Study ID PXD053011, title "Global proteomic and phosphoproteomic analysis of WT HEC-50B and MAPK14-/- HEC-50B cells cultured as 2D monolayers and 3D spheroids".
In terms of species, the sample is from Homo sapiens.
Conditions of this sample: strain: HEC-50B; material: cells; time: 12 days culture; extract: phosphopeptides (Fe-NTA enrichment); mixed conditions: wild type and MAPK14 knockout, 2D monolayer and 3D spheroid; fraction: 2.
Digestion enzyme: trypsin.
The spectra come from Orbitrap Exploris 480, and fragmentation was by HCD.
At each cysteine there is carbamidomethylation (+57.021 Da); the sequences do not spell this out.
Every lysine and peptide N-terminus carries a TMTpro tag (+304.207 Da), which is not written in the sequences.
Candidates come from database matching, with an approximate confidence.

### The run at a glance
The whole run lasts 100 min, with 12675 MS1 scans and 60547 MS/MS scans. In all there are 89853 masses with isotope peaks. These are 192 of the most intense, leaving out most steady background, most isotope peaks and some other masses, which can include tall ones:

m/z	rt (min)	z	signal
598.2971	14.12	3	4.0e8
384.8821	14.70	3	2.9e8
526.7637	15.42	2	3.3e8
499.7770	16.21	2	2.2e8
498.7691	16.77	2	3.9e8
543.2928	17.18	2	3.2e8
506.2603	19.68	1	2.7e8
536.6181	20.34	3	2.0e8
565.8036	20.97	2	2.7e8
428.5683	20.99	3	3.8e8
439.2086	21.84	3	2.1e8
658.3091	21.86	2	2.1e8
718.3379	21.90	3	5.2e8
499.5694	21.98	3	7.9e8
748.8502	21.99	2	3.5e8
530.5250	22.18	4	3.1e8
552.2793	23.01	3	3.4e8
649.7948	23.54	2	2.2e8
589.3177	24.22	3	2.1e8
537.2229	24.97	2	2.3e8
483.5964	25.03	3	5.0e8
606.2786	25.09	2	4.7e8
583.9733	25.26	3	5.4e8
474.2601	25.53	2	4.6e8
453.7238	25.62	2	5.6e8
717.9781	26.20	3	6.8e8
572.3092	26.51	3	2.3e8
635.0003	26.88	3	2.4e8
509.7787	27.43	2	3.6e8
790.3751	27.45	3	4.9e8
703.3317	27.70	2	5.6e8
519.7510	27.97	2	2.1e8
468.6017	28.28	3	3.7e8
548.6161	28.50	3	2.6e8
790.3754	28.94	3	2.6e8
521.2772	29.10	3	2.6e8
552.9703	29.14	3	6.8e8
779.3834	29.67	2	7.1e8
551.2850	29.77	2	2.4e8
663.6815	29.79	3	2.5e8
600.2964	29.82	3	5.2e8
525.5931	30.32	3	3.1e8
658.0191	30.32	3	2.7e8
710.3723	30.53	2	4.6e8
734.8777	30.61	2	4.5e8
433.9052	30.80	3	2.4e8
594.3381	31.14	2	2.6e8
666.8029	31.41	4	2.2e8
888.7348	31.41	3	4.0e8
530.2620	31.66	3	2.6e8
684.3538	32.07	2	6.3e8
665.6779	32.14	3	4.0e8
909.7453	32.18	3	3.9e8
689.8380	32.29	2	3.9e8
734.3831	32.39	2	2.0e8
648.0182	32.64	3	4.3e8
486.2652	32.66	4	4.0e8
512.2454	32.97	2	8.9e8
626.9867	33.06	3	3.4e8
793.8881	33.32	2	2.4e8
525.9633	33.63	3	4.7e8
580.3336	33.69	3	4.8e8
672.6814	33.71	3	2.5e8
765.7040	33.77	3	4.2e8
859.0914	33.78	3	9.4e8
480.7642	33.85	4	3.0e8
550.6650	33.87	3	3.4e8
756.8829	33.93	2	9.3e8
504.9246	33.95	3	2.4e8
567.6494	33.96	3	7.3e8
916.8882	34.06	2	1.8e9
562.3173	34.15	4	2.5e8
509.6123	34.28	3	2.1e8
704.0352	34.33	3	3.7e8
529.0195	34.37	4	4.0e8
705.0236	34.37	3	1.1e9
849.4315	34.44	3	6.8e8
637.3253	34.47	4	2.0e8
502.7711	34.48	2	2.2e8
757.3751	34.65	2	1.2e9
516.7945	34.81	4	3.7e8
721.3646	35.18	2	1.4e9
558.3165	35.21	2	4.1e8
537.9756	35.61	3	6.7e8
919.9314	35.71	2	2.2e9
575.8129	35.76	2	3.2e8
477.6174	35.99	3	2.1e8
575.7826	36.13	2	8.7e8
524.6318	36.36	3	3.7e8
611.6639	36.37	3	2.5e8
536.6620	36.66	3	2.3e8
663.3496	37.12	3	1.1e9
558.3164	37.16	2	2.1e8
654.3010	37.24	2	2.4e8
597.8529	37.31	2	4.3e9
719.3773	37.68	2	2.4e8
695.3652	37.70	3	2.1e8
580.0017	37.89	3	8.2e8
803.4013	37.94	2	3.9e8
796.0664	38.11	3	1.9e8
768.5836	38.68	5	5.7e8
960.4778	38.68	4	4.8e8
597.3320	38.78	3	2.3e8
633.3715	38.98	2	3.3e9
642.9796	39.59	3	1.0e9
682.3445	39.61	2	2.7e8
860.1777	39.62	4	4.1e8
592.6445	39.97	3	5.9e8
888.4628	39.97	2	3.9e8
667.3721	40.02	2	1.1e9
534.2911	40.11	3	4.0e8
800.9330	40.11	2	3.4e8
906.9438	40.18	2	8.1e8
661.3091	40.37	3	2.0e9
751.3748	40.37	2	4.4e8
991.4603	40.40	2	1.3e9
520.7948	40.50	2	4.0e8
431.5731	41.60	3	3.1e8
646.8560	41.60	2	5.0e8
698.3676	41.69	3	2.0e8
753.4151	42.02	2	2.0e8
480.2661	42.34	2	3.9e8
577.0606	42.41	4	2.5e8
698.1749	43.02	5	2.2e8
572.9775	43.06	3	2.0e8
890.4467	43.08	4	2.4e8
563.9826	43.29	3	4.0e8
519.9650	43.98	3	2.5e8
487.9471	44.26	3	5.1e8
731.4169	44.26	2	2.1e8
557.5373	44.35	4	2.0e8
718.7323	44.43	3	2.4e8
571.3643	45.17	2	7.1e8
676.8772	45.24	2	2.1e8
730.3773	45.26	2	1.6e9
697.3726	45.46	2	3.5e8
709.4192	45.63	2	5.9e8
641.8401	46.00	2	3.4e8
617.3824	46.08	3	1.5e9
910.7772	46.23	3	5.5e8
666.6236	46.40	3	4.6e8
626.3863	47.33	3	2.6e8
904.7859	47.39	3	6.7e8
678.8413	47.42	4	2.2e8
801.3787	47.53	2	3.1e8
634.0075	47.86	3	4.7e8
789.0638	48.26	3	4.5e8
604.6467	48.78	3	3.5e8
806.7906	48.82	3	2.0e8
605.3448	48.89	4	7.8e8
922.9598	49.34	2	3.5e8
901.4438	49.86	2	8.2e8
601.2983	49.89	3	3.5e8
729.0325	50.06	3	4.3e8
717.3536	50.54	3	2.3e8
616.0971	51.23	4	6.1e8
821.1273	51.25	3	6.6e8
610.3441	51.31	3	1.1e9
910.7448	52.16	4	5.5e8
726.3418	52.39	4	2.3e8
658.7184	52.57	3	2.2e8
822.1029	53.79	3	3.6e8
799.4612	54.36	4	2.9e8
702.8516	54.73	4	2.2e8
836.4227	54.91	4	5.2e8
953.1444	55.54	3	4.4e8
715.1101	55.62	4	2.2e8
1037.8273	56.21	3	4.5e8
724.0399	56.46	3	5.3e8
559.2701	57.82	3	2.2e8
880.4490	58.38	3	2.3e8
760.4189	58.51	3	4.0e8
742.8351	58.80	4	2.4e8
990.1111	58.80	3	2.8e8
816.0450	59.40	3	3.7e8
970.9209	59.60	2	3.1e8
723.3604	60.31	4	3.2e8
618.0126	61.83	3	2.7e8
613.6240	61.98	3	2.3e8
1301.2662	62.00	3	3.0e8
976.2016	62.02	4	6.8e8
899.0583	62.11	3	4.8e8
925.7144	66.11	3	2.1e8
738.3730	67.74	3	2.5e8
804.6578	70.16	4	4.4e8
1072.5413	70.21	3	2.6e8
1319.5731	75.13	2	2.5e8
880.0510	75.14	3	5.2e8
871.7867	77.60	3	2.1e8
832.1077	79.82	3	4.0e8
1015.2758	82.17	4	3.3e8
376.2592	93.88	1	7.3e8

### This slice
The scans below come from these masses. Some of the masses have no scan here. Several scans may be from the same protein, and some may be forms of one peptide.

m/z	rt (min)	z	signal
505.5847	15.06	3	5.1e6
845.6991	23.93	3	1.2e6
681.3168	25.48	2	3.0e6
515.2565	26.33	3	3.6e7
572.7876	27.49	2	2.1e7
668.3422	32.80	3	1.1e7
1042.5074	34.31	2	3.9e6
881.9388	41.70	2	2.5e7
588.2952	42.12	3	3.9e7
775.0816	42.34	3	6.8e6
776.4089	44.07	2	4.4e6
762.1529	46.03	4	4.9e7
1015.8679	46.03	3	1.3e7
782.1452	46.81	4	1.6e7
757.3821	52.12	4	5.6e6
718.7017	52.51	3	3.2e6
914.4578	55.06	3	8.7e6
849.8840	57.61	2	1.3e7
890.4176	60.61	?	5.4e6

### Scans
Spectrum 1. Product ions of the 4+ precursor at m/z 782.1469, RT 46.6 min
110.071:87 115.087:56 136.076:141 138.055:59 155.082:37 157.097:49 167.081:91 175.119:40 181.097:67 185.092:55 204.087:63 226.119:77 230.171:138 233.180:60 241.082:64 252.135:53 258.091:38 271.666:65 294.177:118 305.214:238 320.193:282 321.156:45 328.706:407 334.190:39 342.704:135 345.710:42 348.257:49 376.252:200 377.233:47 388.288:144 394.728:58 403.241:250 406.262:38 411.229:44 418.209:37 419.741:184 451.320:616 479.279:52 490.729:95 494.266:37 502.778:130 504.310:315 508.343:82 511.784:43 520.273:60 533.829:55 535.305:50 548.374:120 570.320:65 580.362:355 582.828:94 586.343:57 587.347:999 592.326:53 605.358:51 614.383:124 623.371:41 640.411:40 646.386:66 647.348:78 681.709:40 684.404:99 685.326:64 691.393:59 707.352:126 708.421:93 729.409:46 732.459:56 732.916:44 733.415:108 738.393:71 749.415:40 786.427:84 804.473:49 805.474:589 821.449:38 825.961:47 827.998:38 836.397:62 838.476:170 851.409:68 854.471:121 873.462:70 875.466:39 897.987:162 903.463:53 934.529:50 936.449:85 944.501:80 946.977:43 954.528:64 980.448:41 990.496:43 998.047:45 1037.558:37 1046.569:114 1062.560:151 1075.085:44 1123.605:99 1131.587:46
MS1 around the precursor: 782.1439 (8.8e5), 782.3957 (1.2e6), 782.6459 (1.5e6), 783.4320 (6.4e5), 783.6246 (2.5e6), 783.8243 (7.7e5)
Fragment matches: internal PG 155.082 | internal PS-CO 157.097 | internal PS-H2O 167.081 | internal PS 185.092 | internal PQ 226.119 | internal PPG 252.135 | internal PC 258.091 | tag ion 305.214 | y3-H2O^2 345.710 | a1 348.257 | b1 376.252 | y4-NH3^2 394.728 | y4^2 403.241 | y1 451.320 | b2 504.310 | y2 580.362 | b3-H3PO4 587.347 | b4-H3PO4 684.404 | b3 685.326 | y3-NH3 691.393 | y3 708.421 | y4 805.474 | y9-H3PO4^2 825.961 | b6-H3PO4 838.476 | y10-H3PO4^2 854.471 | y11-H3PO4^2 897.987 | y10^2 903.463 | b6 936.449 | y11^2 946.977 | y12-H3PO4^2 954.528 | y13-H3PO4^2 998.047 | y14-H3PO4^2 1046.569 | y6 1062.560 | y15-H3PO4^2 1075.085 | y16-H3PO4^2 1123.605 | y7-H3PO4 1131.587
Call: AQT[Phospho]PPGPSLSGSKS[Phospho]PCPQEK
Reliability: 90%
Could also be: AQT[Phospho]PPGPSLSGS[Phospho]KSPCPQEK 10%
The doubt is over which residue is modified.

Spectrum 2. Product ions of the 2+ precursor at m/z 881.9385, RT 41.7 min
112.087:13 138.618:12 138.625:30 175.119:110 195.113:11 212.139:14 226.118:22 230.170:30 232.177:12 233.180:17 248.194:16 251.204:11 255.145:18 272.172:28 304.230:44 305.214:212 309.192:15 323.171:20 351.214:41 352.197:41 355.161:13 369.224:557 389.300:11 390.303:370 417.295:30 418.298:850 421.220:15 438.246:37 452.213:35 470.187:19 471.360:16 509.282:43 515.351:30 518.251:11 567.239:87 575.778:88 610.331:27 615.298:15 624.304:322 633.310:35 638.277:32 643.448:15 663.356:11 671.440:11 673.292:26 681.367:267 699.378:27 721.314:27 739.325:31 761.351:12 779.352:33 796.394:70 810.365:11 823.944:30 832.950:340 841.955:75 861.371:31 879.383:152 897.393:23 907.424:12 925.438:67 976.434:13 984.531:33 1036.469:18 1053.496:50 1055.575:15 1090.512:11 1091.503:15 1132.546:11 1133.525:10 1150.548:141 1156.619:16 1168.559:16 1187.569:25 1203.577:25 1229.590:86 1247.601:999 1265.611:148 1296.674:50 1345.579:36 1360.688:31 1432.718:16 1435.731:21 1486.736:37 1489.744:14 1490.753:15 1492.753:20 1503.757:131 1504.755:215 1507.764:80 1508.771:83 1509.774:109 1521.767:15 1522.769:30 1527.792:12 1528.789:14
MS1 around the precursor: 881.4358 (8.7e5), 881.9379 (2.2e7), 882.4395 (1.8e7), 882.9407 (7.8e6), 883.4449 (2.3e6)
Fragment matches: imm R-NH3 112.087 | y1 175.119 | internal PP 195.113 | internal PQ 226.118 | y2-NH3 255.145 | y2 272.172 | tag ion 305.214 | internal PPQ 323.171 | y3-H2O 351.214 | y3-NH3 352.197 | internal PQE 355.161 | y3 369.224 | a1 390.303 | b1 418.298 | y4-H3PO4 438.246 | internal PPQE 452.213 | internal PQED 470.187 | y5-H3PO4 509.282 | b2 515.351 | y10-H2O^2 567.239 | y11-H3PO4^2 575.778 | y6-H3PO4 610.331 | y12-H3PO4^2 624.304 | internal PPQEDA 638.277 | y12^2 673.292 | y7-H3PO4 681.367 | y7 779.352 | y8-H3PO4 796.394 | p-H3PO4^2 832.950 | y9-H3PO4 925.438 | b6 984.531 | y10-H3PO4 1053.496 | b7 1055.575 | y11-H3PO4 1150.548 | b8 1156.619 | y12-H3PO4 1247.601 | b10-H3PO4 1296.674 | y12 1345.579
Call: LPPQEDATAS[Phospho]PPR
Reliability: 99%
Could also be: none found

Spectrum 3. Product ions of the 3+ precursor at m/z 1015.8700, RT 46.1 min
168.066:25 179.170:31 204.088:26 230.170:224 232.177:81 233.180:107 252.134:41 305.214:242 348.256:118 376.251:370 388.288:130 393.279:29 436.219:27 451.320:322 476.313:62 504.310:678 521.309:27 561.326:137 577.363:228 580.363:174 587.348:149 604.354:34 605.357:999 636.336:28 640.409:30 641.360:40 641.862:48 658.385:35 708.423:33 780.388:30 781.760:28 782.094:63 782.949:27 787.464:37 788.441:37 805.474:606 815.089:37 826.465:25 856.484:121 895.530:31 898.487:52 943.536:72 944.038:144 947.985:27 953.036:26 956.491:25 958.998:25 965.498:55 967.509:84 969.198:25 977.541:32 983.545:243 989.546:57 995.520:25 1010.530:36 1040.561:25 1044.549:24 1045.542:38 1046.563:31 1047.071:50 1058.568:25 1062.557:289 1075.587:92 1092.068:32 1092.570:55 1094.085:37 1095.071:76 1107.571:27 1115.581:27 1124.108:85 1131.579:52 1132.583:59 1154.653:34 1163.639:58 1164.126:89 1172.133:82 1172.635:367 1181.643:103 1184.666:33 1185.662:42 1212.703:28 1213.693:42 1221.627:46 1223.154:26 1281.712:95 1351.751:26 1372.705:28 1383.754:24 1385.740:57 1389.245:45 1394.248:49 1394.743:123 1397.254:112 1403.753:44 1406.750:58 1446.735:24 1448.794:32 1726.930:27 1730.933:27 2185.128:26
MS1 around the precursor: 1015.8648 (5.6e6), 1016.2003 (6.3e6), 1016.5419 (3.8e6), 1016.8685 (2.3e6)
Against scan 1, the neutral mass is about 79.97 Da lighter. Shared peaks include scan 1's b1, b2, y1, y2, y3, y4 and y6. Moved by the same mass: that scan's b3 to 605.357, b6 to 856.484.
Fragment matches: internal PPG 252.134 | tag ion 305.214 | a1 348.256 | b1 376.251 | internal PPGPS 436.219 | y1 451.320 | a2 476.313 | b2 504.310 | a3 577.363 | y2 580.363 | b3-H2O 587.348 | b3 605.357 | y3 708.423 | y4-H2O 787.464 | y4-NH3 788.441 | y4 805.474 | b6 856.484 | b14-H3PO4^2 943.536 | b14-H3PO4^2 13C 944.038 | y5 965.498 | b8 1040.561 | y6-H2O 1044.549 | y14-H3PO4^2 1046.563 | y14-H3PO4^2 13C 1047.071 | y6 1062.557 | y7-H3PO4 1131.579 | y7-H3PO4 13C 1132.583 | y17-H3PO4^2 1172.133
Call: AQTPPGPSLSGSKS[Phospho]PCPQEK
Reliability: 85%
Could also be: AQTPPGPSLSGS[Phospho]KSPCPQEK 5%; AQTPPGPSLS[Phospho]GSKSPCPQEK 5%
The doubt is over which residue is modified.

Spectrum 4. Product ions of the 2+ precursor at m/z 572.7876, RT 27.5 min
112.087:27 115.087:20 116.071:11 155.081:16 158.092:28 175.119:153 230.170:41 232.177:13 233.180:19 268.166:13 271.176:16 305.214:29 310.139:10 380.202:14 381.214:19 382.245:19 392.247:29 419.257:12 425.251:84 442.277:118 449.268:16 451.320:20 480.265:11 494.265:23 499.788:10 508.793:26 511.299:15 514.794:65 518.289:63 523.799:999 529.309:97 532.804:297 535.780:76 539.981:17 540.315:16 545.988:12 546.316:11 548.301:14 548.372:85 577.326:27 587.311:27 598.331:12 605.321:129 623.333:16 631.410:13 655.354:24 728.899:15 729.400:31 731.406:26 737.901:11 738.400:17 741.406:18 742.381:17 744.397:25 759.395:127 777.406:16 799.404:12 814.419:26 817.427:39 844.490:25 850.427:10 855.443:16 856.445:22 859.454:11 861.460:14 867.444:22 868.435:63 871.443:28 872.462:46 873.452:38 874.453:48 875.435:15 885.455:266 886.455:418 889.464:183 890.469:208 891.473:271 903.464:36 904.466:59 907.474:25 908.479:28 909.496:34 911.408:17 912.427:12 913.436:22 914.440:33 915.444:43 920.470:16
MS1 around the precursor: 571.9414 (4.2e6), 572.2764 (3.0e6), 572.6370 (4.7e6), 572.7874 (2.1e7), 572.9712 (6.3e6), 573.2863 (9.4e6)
Fragment matches: imm R-NH3 112.087 | y1-NH3 158.092 | y1 175.119 | internal PGL 268.166 | y2-NH3 271.176 | tag ion 305.214 | b1 392.247 | y4-NH3 425.251 | y4 442.277 | b2 449.268 | y5-H2O 511.299 | b3-H3PO4 518.289 | p-H3PO4^2 523.799 | y5 529.309 | y6-H3PO4 598.331 | b4-H3PO4 605.321 | y7-H3PO4 655.354 | b6-H3PO4 759.395
Call: SGS[Phospho]SPGLR
Reliability: 95%
Could also be: none found

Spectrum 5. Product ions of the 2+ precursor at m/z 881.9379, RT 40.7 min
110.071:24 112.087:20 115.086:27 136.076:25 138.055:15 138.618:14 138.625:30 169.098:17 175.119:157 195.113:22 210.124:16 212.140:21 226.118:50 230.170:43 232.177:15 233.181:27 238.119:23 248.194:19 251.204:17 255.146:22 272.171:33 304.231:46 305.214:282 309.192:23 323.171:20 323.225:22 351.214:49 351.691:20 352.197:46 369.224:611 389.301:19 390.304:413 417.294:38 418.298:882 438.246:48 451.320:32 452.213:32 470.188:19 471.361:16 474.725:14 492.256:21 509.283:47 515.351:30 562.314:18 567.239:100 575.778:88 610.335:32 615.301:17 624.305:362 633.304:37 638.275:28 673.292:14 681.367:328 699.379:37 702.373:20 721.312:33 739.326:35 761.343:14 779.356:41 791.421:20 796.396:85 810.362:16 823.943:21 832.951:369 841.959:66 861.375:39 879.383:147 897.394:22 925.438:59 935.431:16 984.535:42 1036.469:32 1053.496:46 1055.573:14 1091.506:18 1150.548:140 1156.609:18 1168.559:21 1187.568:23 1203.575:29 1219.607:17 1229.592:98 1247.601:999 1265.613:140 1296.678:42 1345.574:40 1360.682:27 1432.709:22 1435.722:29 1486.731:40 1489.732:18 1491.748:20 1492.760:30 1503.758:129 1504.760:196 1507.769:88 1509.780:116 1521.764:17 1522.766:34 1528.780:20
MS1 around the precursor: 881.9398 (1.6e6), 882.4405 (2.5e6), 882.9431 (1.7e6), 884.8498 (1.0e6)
The same precursor as scan 2. The peaks in common include that scan's b6, b7, b8, y1, y2, y3, y12 and y12^2.
Fragment matches: imm R-NH3 112.087 | y1 175.119 | internal PP 195.113 | internal PQ 226.118 | y2-NH3 255.146 | y2 272.171 | tag ion 305.214 | internal PPQ 323.171 | y3-H2O 351.214 | y3-NH3 352.197 | y3 369.224 | a1 390.304 | b1 418.298 | y4-H3PO4 438.246 | internal PPQE 452.213 | internal PQED 470.188 | y5-H3PO4 509.283 | b2 515.351 | y10-H2O^2 567.239 | y11-H3PO4^2 575.778 | y6-H3PO4 610.335 | y12-H3PO4^2 624.305 | internal PPQEDA 638.275 | y12^2 673.292 | y7-H3PO4 681.367 | y8-H3PO4 796.396 | p-H3PO4^2 832.951 | y9-H3PO4 925.438 | b6 984.535 | y10-H3PO4 1053.496 | b7 1055.573 | y11-H3PO4 1150.548 | b8 1156.609 | y12-H3PO4 1247.601 | b10-H3PO4 1296.678 | y12 1345.574
Call: LPPQEDATAS[Phospho]PPR
Reliability: 99%
Could also be: none found

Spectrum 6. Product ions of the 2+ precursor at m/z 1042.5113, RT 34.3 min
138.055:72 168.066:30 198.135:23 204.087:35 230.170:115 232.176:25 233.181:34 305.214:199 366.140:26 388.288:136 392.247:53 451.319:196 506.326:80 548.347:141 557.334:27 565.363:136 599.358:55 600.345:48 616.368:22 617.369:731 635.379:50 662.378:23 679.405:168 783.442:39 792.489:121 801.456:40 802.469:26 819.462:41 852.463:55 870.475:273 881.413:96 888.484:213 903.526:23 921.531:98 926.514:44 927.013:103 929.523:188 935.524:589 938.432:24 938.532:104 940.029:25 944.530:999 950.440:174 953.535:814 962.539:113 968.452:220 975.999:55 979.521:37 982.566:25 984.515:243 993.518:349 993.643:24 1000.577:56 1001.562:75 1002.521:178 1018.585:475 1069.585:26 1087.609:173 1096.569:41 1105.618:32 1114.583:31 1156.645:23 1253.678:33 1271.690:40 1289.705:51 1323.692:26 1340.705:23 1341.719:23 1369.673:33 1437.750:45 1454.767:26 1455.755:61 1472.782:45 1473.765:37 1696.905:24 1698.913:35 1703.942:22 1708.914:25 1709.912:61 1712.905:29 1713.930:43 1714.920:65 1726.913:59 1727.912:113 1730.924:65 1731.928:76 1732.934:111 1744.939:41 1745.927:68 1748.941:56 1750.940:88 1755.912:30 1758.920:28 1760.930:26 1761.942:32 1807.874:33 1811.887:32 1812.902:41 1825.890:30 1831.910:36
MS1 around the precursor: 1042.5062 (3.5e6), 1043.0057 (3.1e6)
Fragment matches: tag ion 305.214 | b1 392.247 | y1 451.319 | b2 548.347 | y2 565.363 | b3-H3PO4 617.369 | y3-NH3 662.378 | y3 679.405 | y4 792.489 | b5-H3PO4 801.456 | b5-H2O 881.413 | y5-H2O 903.526 | y5 921.531 | b6-H3PO4 968.452 | p-H3PO4^2 993.518 | y6-H2O 1000.577 | y6-NH3 1001.562 | y6 1018.585 | y7-H3PO4 1087.609 | y9-H3PO4 1271.690 | y9 1369.673
Call: SRS[Phospho]PSS[Phospho]PELNNK
Reliability: 85%
Could also be: SRS[Phospho]PS[Phospho]SPELNNK 10%
The doubt is over which residue is modified.

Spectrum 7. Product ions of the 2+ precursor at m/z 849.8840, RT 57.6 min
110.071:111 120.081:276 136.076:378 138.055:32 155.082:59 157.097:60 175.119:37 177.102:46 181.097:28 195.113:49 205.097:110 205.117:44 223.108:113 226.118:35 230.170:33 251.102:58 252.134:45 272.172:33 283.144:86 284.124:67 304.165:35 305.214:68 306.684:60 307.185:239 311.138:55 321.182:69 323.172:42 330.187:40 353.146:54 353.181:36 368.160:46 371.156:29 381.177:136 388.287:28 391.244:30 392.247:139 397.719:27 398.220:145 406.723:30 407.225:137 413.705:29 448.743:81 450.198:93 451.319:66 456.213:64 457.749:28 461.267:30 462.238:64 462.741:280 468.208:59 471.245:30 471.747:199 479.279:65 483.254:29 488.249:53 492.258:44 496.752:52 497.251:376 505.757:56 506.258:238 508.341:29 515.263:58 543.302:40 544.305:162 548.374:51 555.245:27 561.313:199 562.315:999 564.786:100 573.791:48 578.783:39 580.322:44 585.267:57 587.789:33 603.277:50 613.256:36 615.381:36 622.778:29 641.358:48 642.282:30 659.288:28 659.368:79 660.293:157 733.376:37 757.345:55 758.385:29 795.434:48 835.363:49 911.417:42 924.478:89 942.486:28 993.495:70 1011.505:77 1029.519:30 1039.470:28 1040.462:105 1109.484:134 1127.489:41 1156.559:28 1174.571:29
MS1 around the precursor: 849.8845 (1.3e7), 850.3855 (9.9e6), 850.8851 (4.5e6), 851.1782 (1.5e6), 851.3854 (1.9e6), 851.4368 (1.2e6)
Fragment matches: imm F 120.081 | imm Y 136.076 | y2 205.117 | internal PPG 252.134 | internal PGE 284.124 | internal FGV 304.165 | tag ion 305.214 | internal YFG 368.160 | internal PGES 371.156 | internal PPGE 381.177 | b1 392.247 | b2-H2O 461.267 | internal PPGES 468.208 | b2 479.279 | b3-H3PO4 562.315 | b3-H2O 642.282 | b4-H3PO4 659.368 | b3 660.293 | b4 757.345 | b6 911.417 | b7-H3PO4 942.486 | b8-H3PO4 1029.519 | y10 1039.470 | b7 1040.462 | b8-H2O 1109.484 | b8 1127.489
Call: SST[Phospho]PPGESYFGVS
Reliability: 95%
Could also be: none found

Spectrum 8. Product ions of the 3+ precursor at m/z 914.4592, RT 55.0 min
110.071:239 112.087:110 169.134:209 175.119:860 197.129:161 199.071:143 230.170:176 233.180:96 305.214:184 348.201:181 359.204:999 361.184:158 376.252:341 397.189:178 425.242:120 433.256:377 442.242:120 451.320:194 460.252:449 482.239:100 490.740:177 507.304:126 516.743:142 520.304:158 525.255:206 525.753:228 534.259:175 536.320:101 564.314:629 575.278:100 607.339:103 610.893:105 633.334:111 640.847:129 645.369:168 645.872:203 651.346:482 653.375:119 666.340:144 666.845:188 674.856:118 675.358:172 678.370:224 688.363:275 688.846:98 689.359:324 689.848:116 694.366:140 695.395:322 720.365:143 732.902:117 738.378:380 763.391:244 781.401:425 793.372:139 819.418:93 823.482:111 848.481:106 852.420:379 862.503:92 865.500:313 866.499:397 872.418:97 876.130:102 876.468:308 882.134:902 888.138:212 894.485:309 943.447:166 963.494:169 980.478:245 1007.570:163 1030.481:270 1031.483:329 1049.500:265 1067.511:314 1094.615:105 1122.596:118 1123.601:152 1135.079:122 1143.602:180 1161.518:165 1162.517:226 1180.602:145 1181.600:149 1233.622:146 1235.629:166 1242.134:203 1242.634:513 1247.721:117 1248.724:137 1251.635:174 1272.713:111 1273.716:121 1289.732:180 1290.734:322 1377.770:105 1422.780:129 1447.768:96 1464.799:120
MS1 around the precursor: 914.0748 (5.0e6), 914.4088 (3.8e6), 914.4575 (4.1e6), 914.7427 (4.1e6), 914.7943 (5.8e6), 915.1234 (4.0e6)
Fragment matches: imm R-NH3 112.087 | y1 175.119 | tag ion 305.214 | y6-H3PO4^2 348.201 | y3 359.204 | b1 376.252 | y6^2 397.189 | internal PVLD 425.242 | y8-H3PO4^2 433.256 | y4-H3PO4 442.242 | y8^2 482.239 | a3 536.320 | b3 564.314 | b4-H2O 633.334 | y12-H3PO4^2 645.369 | y12-H3PO4^2 13C 645.872 | b4 651.346 | y12^2 694.366 | y6-H3PO4 695.395 | b5-H2O 720.365 | b5 738.378 | y6 793.372 | b6 852.420 | y8-H3PO4 865.500 | b7 980.478 | b8-H2O 1049.500 | b8 1067.511 | b9 1180.602 | b9 13C 1181.600 | y12-H3PO4 1289.732
Call: AGMSSNQSISSPVLDAVPRT[Phospho]PSR
Reliability: 98%
Could also be: none found

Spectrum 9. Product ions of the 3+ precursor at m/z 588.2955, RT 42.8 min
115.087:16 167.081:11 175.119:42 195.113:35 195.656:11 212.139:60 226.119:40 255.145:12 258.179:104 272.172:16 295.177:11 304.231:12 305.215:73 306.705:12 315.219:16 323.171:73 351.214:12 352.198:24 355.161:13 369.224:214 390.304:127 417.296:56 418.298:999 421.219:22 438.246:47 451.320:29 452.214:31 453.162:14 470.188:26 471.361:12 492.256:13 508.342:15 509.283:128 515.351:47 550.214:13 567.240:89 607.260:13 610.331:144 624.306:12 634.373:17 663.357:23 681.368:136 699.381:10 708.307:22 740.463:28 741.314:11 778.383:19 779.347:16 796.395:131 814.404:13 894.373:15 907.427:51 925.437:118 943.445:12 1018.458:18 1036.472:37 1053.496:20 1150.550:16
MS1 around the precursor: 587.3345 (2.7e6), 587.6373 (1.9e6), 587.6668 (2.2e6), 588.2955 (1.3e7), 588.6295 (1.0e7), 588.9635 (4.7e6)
Same neutral mass as scan 2, at another charge. Shared peaks include scan 2's b1, b2, y1, y2, y3 and y7.
Fragment matches: y1 175.119 | internal PP 195.113 | internal PQ 226.119 | y2-NH3 255.145 | y2 272.172 | tag ion 305.215 | internal PPQ 323.171 | y3-H2O 351.214 | y3-NH3 352.198 | internal PQE 355.161 | y3 369.224 | a1 390.304 | b1 418.298 | y4-H3PO4 438.246 | internal PPQE 452.214 | internal PQED 470.188 | y5-H3PO4 509.283 | b2 515.351 | y10-H2O^2 567.240 | y5 607.260 | y6-H3PO4 610.331 | y12-H3PO4^2 624.306 | y7-H3PO4 681.368 | y6 708.307 | b4 740.463 | y7 779.347 | y8-H3PO4 796.395 | y8 894.373 | y9-H3PO4 925.437 | y10-H3PO4 1053.496 | y11-H3PO4 1150.550
Call: LPPQEDATAS[Phospho]PPR
Reliability: 99%
Could also be: none found

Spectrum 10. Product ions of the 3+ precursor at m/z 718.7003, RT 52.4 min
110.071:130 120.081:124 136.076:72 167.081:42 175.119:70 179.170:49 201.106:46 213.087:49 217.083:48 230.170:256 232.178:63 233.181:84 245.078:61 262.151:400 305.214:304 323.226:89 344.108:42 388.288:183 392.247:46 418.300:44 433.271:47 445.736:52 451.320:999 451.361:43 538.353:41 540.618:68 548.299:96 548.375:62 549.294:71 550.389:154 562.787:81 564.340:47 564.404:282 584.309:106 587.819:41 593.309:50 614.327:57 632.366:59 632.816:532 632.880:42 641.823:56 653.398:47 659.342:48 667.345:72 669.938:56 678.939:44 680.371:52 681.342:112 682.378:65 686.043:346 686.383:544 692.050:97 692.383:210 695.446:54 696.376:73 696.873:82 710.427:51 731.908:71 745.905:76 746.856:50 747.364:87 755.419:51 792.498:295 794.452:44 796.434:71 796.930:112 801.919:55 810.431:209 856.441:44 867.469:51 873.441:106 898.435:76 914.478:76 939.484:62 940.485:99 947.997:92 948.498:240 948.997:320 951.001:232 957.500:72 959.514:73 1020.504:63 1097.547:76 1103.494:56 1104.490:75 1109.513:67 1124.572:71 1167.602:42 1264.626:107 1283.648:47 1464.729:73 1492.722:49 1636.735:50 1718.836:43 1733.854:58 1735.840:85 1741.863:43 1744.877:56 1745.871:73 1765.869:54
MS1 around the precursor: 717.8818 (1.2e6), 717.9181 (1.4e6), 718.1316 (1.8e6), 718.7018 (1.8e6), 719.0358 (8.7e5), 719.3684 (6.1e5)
Fragment matches: imm F 120.081 | tag ion 305.214 | b1 433.271 | b5^2 445.736 | y1 451.320 | b2 548.299 | b7^2 562.787 | y2 564.404 | y8^2 632.816 | b10-H3PO4^2 681.342 | p-H3PO4^3 686.043 | p-H3PO4^3 13C 686.383 | y3 695.446 | b11-H3PO4^2 746.856 | b11-H3PO4^2 13C 747.364 | y4 792.498 | b5-NH3 873.441 | b6-NH3 1020.504 | b7 1124.572 | y8 1264.626 | b11-H3PO4 1492.722
Call: QDRGEFSAS[Phospho]PMLK
Reliability: 98%
Could also be: none found

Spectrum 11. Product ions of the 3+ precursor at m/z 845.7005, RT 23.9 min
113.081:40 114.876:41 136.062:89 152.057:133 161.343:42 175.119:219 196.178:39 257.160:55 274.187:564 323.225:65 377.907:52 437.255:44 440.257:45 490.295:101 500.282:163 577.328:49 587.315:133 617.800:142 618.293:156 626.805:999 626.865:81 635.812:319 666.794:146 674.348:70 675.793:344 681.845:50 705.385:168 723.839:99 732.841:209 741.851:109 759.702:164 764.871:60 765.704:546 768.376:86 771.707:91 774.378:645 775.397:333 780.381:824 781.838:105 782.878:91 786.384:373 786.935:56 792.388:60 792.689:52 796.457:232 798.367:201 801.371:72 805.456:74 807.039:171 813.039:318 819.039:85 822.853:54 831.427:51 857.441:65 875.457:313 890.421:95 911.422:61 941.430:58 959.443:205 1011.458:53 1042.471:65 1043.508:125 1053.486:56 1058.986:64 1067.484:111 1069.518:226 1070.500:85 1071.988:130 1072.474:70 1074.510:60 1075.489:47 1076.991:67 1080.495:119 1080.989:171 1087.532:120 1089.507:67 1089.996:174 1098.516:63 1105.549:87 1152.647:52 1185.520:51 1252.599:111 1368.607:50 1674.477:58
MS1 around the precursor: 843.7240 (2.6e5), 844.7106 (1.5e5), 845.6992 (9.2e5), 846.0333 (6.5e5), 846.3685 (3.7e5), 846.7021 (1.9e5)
Fragment matches: y1 175.119 | y2-NH3 257.160 | y2 274.187 | b2 490.295 | y4 500.282 | b3 577.328 | y5 587.315 | y11-H3PO4^2 626.805 | y11-H2O^2 666.794 | y6 674.348 | y11^2 675.793 | b4 705.385 | y13-H3PO4^2 732.841 | y7 775.397 | y13^2 781.838 | p-H3PO4^3 813.039 | b6-H3PO4 875.457 | y8 890.421 | y9-H3PO4 959.443 | b8-H3PO4 1087.532 | b8 1185.520 | y11-H3PO4 1252.599
Call: GQSQTS[Phospho]PDHRS[Phospho]DTSSPEVR
Reliability: 90%
Could also be: GQSQT[Phospho]SPDHRS[Phospho]DTSSPEVR 5%
The doubt is over which residue is modified.

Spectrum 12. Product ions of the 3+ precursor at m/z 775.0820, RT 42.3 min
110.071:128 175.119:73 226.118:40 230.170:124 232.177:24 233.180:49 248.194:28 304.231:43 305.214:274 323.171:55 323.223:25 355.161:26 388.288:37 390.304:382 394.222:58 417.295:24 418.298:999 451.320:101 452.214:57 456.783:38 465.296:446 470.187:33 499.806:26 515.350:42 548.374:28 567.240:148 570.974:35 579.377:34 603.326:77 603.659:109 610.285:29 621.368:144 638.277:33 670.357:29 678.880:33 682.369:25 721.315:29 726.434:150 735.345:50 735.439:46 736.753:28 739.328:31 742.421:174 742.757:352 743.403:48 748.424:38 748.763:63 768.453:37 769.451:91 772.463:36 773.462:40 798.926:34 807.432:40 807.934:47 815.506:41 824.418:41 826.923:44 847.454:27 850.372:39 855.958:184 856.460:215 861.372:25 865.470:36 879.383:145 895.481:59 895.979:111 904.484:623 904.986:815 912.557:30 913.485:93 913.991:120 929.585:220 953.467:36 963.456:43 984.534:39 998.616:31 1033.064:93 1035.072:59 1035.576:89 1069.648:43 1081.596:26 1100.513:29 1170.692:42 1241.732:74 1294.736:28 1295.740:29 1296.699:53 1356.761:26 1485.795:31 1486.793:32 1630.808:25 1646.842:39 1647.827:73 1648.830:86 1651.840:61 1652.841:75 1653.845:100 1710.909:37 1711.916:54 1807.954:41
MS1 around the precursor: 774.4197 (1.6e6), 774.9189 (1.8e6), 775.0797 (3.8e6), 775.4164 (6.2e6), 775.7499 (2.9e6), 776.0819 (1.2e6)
Relative to scan 9, this peptide measures about 560.36 Da heavier. Shared peaks include that scan's b1 and b2. Moved by the same mass: scan 9's y3 to 929.585 (y5 here).
Fragment matches: internal PQ 226.118 | tag ion 305.214 | internal PPQ 323.171 | internal PQE 355.161 | a1 390.304 | b1 418.298 | y1 451.320 | internal PPQE 452.214 | y5-NH3^2 456.783 | y5^2 465.296 | internal PQED 470.187 | y6-H3PO4^2 499.806 | b2 515.350 | internal PPQED 567.240 | y2 579.377 | y9-H3PO4^2 621.368 | internal PPQEDA 638.277 | y9^2 670.357 | y10-H3PO4^2 678.880 | p-H3PO4^3 742.421 | p-H3PO4^3 13C 742.757 | y11-H3PO4^2 743.403 | y12-H3PO4^2 807.432 | y12-H3PO4^2 13C 807.934 | y4-NH3 815.506 | y13-H3PO4^2 855.958 | y13-H3PO4^2 13C 856.460 | y14-H3PO4^2 904.484 | y14-H3PO4^2 13C 904.986 | y5-NH3 912.557 | y5 929.585 | y14^2 953.467 | b6 984.534 | y7-H3PO4 1069.648 | y8-H3PO4 1170.692 | y9-H3PO4 1241.732 | y10-H3PO4 1356.761 | y11-H3PO4 1485.795 | y11-H3PO4 13C 1486.793 | y13-H3PO4 1710.909 | y13-H3PO4 13C 1711.916 | y14-H3PO4 1807.954
Call: LPPQEDATAS[Phospho]PPRQK
Reliability: 98%
Could also be: none found

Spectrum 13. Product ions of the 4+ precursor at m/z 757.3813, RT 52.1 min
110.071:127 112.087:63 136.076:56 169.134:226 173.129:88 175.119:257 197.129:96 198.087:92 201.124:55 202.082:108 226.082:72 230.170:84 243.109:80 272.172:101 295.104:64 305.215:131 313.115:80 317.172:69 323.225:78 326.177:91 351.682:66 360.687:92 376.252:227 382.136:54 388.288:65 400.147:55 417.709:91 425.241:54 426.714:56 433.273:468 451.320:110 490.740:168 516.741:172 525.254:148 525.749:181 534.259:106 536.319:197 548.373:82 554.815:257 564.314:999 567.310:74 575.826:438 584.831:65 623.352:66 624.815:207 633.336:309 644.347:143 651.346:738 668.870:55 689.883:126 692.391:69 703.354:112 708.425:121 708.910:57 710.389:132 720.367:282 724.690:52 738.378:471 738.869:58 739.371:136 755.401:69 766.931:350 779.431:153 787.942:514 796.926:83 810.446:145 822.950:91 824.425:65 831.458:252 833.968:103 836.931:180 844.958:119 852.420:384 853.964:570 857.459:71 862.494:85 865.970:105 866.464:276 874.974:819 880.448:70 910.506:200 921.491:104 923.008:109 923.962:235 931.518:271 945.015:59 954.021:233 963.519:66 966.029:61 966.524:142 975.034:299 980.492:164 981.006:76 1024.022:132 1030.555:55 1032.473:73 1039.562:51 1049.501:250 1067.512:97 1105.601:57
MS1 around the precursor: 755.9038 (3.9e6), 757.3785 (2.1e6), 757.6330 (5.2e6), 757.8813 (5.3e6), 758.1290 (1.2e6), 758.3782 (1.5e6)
Compared with scan 8, this peptide measures about 285.14 Da heavier. Shared peaks include scan 8's b1, b3, b4, b5, b6, b8 and y1. Shifted by that mass, divided by the ion's charge: that scan's y3 to 644.347 (y5 here), y8^2 to 624.815 (y10^2 here), y12^2 to 836.931 (y14^2 here).
Fragment matches: imm R-NH3 112.087 | internal PV-CO 169.134 | internal SI-CO 173.129 | y1 175.119 | internal PV 197.129 | internal SI 201.124 | internal SN 202.082 | internal NQ 243.109 | tag ion 305.215 | b1 376.252 | internal PVLD 425.241 | b2 433.273 | a3 536.319 | b3 564.314 | y10-H3PO4^2 575.826 | a4 623.352 | y10^2 624.815 | b4-H2O 633.336 | y5 644.347 | b4 651.346 | y12-H3PO4^2 689.883 | b5-H2O 720.367 | b5 738.378 | y12^2 738.869 | y14-H3PO4^2 787.942 | a6 824.425 | y15-H3PO4^2 831.458 | y14^2 836.931 | b6 852.420 | y16-H3PO4^2 874.974 | y15^2 880.448 | y16^2 923.962 | y17-H3PO4^2 931.518 | y18-H3PO4^2 975.034 | y18^2 1024.022 | b8-H2O 1049.501 | b8 1067.512
Call: AGMSSNQSISSPVLDAVPRT[Phospho]PSRER
Reliability: 90%
Could also be: AGMSSNQSISSPVLDAVPRTPS[Phospho]RER 5%
The doubt is over which residue is modified.

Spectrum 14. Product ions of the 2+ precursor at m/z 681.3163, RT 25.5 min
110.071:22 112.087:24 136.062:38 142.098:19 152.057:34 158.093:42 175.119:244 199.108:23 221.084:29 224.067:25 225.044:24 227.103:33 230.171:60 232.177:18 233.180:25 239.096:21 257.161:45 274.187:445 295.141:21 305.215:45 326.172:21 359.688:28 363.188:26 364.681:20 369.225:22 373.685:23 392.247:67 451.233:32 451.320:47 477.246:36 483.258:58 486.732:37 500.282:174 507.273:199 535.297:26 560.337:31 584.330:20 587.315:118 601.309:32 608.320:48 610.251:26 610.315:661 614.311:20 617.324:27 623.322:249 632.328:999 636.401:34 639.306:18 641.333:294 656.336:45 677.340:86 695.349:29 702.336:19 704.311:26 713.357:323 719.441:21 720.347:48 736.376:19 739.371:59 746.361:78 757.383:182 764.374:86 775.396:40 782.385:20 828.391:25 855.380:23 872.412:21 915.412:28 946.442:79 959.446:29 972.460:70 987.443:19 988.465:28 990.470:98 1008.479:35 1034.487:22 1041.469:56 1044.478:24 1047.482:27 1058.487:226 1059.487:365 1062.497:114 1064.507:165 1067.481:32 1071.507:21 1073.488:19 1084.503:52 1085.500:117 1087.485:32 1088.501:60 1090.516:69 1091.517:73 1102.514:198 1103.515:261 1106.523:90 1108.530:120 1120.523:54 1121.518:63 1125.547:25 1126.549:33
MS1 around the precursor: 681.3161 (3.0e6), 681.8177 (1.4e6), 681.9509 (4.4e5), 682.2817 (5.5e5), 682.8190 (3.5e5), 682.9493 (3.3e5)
Compared with scan 11, the neutral mass is about 1173.46 Da lighter. The peaks in common include scan 11's y1, y2, y4 and y5.
Fragment matches: imm R-NH3 112.087 | y1-NH3 158.093 | y1 175.119 | y2-NH3 257.161 | y2 274.187 | tag ion 305.215 | internal PEV 326.172 | b1 392.247 | y4-NH3 483.258 | y4 500.282 | b2 507.273 | y5 587.315 | b3 608.320 | p-H3PO4^2 632.328 | y6-H3PO4 656.336 | b4-H3PO4 677.340 | y7-H3PO4 757.383 | b5-H3PO4 764.374 | y8-H3PO4 872.412 | b7-H3PO4 990.470
Call: SDTS[Phospho]SPEVR
Reliability: 60%
Could also be: SDTSS[Phospho]PEVR 40%
The doubt is over which residue is modified.

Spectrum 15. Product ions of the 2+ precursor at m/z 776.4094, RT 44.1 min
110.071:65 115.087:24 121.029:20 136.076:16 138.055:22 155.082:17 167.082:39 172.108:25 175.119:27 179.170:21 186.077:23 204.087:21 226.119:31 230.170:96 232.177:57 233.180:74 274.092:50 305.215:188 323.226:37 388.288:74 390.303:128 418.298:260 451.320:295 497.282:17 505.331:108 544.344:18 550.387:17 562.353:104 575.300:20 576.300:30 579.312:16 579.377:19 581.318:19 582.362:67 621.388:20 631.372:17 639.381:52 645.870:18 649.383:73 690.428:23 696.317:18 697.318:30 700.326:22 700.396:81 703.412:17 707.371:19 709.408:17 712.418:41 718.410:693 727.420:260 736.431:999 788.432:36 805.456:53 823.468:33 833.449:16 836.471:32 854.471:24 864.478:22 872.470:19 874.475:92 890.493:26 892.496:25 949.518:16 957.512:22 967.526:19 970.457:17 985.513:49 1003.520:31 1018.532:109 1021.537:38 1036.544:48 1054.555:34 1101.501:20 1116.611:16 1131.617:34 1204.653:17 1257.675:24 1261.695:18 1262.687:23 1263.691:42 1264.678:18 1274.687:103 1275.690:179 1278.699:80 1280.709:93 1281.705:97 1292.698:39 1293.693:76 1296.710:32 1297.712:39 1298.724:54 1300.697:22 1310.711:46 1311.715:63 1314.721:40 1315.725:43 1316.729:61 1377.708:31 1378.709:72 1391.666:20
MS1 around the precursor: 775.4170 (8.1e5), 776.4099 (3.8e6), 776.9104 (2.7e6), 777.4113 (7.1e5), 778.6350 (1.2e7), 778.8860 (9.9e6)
Fragment matches: internal PG 155.082 | tag ion 305.215 | a1 390.303 | b1 418.298 | y1 451.320 | b2 505.331 | b3-H2O 544.344 | b3 562.353 | y2 582.362 | a4 621.388 | b4-H2O 631.372 | y3 639.381 | b4 649.383 | b5-H3PO4 718.410 | p-H3PO4^2 727.420 | y4 736.431 | y5-H3PO4 805.456 | y6-H3PO4 892.496 | y7-H3PO4 949.518 | b7 970.457 | b8-H3PO4 1003.520 | y8-H3PO4 1036.544 | b8 1101.501
Call: LSGSS[Phospho]PGMK
Reliability: 95%
Could also be: none found

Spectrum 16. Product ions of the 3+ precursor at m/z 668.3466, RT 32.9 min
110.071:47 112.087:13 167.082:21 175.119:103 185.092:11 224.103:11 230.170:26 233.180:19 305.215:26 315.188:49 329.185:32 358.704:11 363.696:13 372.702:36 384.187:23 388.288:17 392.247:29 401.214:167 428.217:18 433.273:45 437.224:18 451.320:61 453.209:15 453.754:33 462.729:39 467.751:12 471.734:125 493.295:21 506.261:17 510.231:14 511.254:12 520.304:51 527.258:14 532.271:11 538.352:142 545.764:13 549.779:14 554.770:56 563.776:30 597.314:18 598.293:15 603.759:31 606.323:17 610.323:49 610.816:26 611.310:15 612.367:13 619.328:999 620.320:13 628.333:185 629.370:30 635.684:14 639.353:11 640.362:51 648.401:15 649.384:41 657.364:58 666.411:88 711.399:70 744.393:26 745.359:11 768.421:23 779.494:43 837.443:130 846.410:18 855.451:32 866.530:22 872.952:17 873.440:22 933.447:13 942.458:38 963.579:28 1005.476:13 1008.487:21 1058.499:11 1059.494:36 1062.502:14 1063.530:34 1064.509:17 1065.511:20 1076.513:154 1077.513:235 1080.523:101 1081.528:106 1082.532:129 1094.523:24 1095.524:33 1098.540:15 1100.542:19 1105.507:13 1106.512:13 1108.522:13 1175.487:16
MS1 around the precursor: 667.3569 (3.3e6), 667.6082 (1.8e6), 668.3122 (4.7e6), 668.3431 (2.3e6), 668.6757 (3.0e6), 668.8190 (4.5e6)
Fragment matches: imm H 110.071 | tag ion 305.215 | b3^2 329.185 | b4-H2O^2 363.696 | b4^2 372.702 | b5-H2O^2 428.217 | b1 433.273 | b5^2 437.224 | y1 451.320 | b6-H3PO4^2 471.734 | b2 520.304 | y2 538.352 | b8-H3PO4^2 563.776 | b8-H2O^2 603.759 | b9-H3PO4^2 620.320 | a3 629.370 | p-H3PO4^3 635.684 | b3-H2O 639.353 | y3-H2O 648.401 | y3-NH3 649.384 | b3 657.364 | y3 666.411 | b4 744.393 | y4 779.494 | y5 866.530 | b5 873.440 | b6-H3PO4 942.458 | y6 963.579
Call: QSHSES[Phospho]PSLQSK
Reliability: 90%
Could also be: none found

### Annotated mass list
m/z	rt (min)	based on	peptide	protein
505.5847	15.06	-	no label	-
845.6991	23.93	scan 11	GQSQTS[Phospho]PDHRS[Phospho]DTSSPEVR (site uncertain)	SRRM2
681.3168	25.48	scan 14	SDTS[Phospho]SPEVR (site uncertain)	SRRM2
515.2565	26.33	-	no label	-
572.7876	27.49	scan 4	SGS[Phospho]SPGLR	SRRM2
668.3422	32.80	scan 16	QSHSES[Phospho]PSLQSK	SRRM2
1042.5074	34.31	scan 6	SRS[Phospho]PSS[Phospho]PELNNK (site uncertain)	SRRM2
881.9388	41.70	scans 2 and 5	LPPQEDATAS[Phospho]PPR	SRRM2
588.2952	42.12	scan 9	LPPQEDATAS[Phospho]PPR	SRRM2
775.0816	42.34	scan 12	LPPQEDATAS[Phospho]PPRQK	SRRM2
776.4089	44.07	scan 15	LSGSS[Phospho]PGMK	SRRM2
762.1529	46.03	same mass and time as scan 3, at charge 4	AQTPPGPSLSGSKS[Phospho]PCPQEK (site uncertain)	SRRM2
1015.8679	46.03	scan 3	AQTPPGPSLSGSKS[Phospho]PCPQEK (site uncertain)	SRRM2
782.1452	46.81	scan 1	AQT[Phospho]PPGPSLSGSKS[Phospho]PCPQEK (site uncertain)	SRRM2
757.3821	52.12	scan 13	AGMSSNQSISSPVLDAVPRT[Phospho]PSRER (site uncertain)	SRRM2
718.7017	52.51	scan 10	QDRGEFSAS[Phospho]PMLK	SRRM2
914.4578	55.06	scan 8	AGMSSNQSISSPVLDAVPRT[Phospho]PSR	SRRM2
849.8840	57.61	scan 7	SST[Phospho]PPGESYFGVS	SRRM2
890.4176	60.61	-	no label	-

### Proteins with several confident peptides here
- Scans 1, 2, 3, 4, 5, 6, 7, 8, 9, 10, 11, 12, 13, 14, 15 and 16: 13 peptides of Serine/arginine repetitive matrix protein 2 (SRRM2, Q9UQ35). These scans cover residues 1001-1020, 1041-1053, 1059-1089, 1116-1128, 1170-1184, 1394-1418, 1441-1448, 1459-1467 and 1497-1508 of its 2752 residues.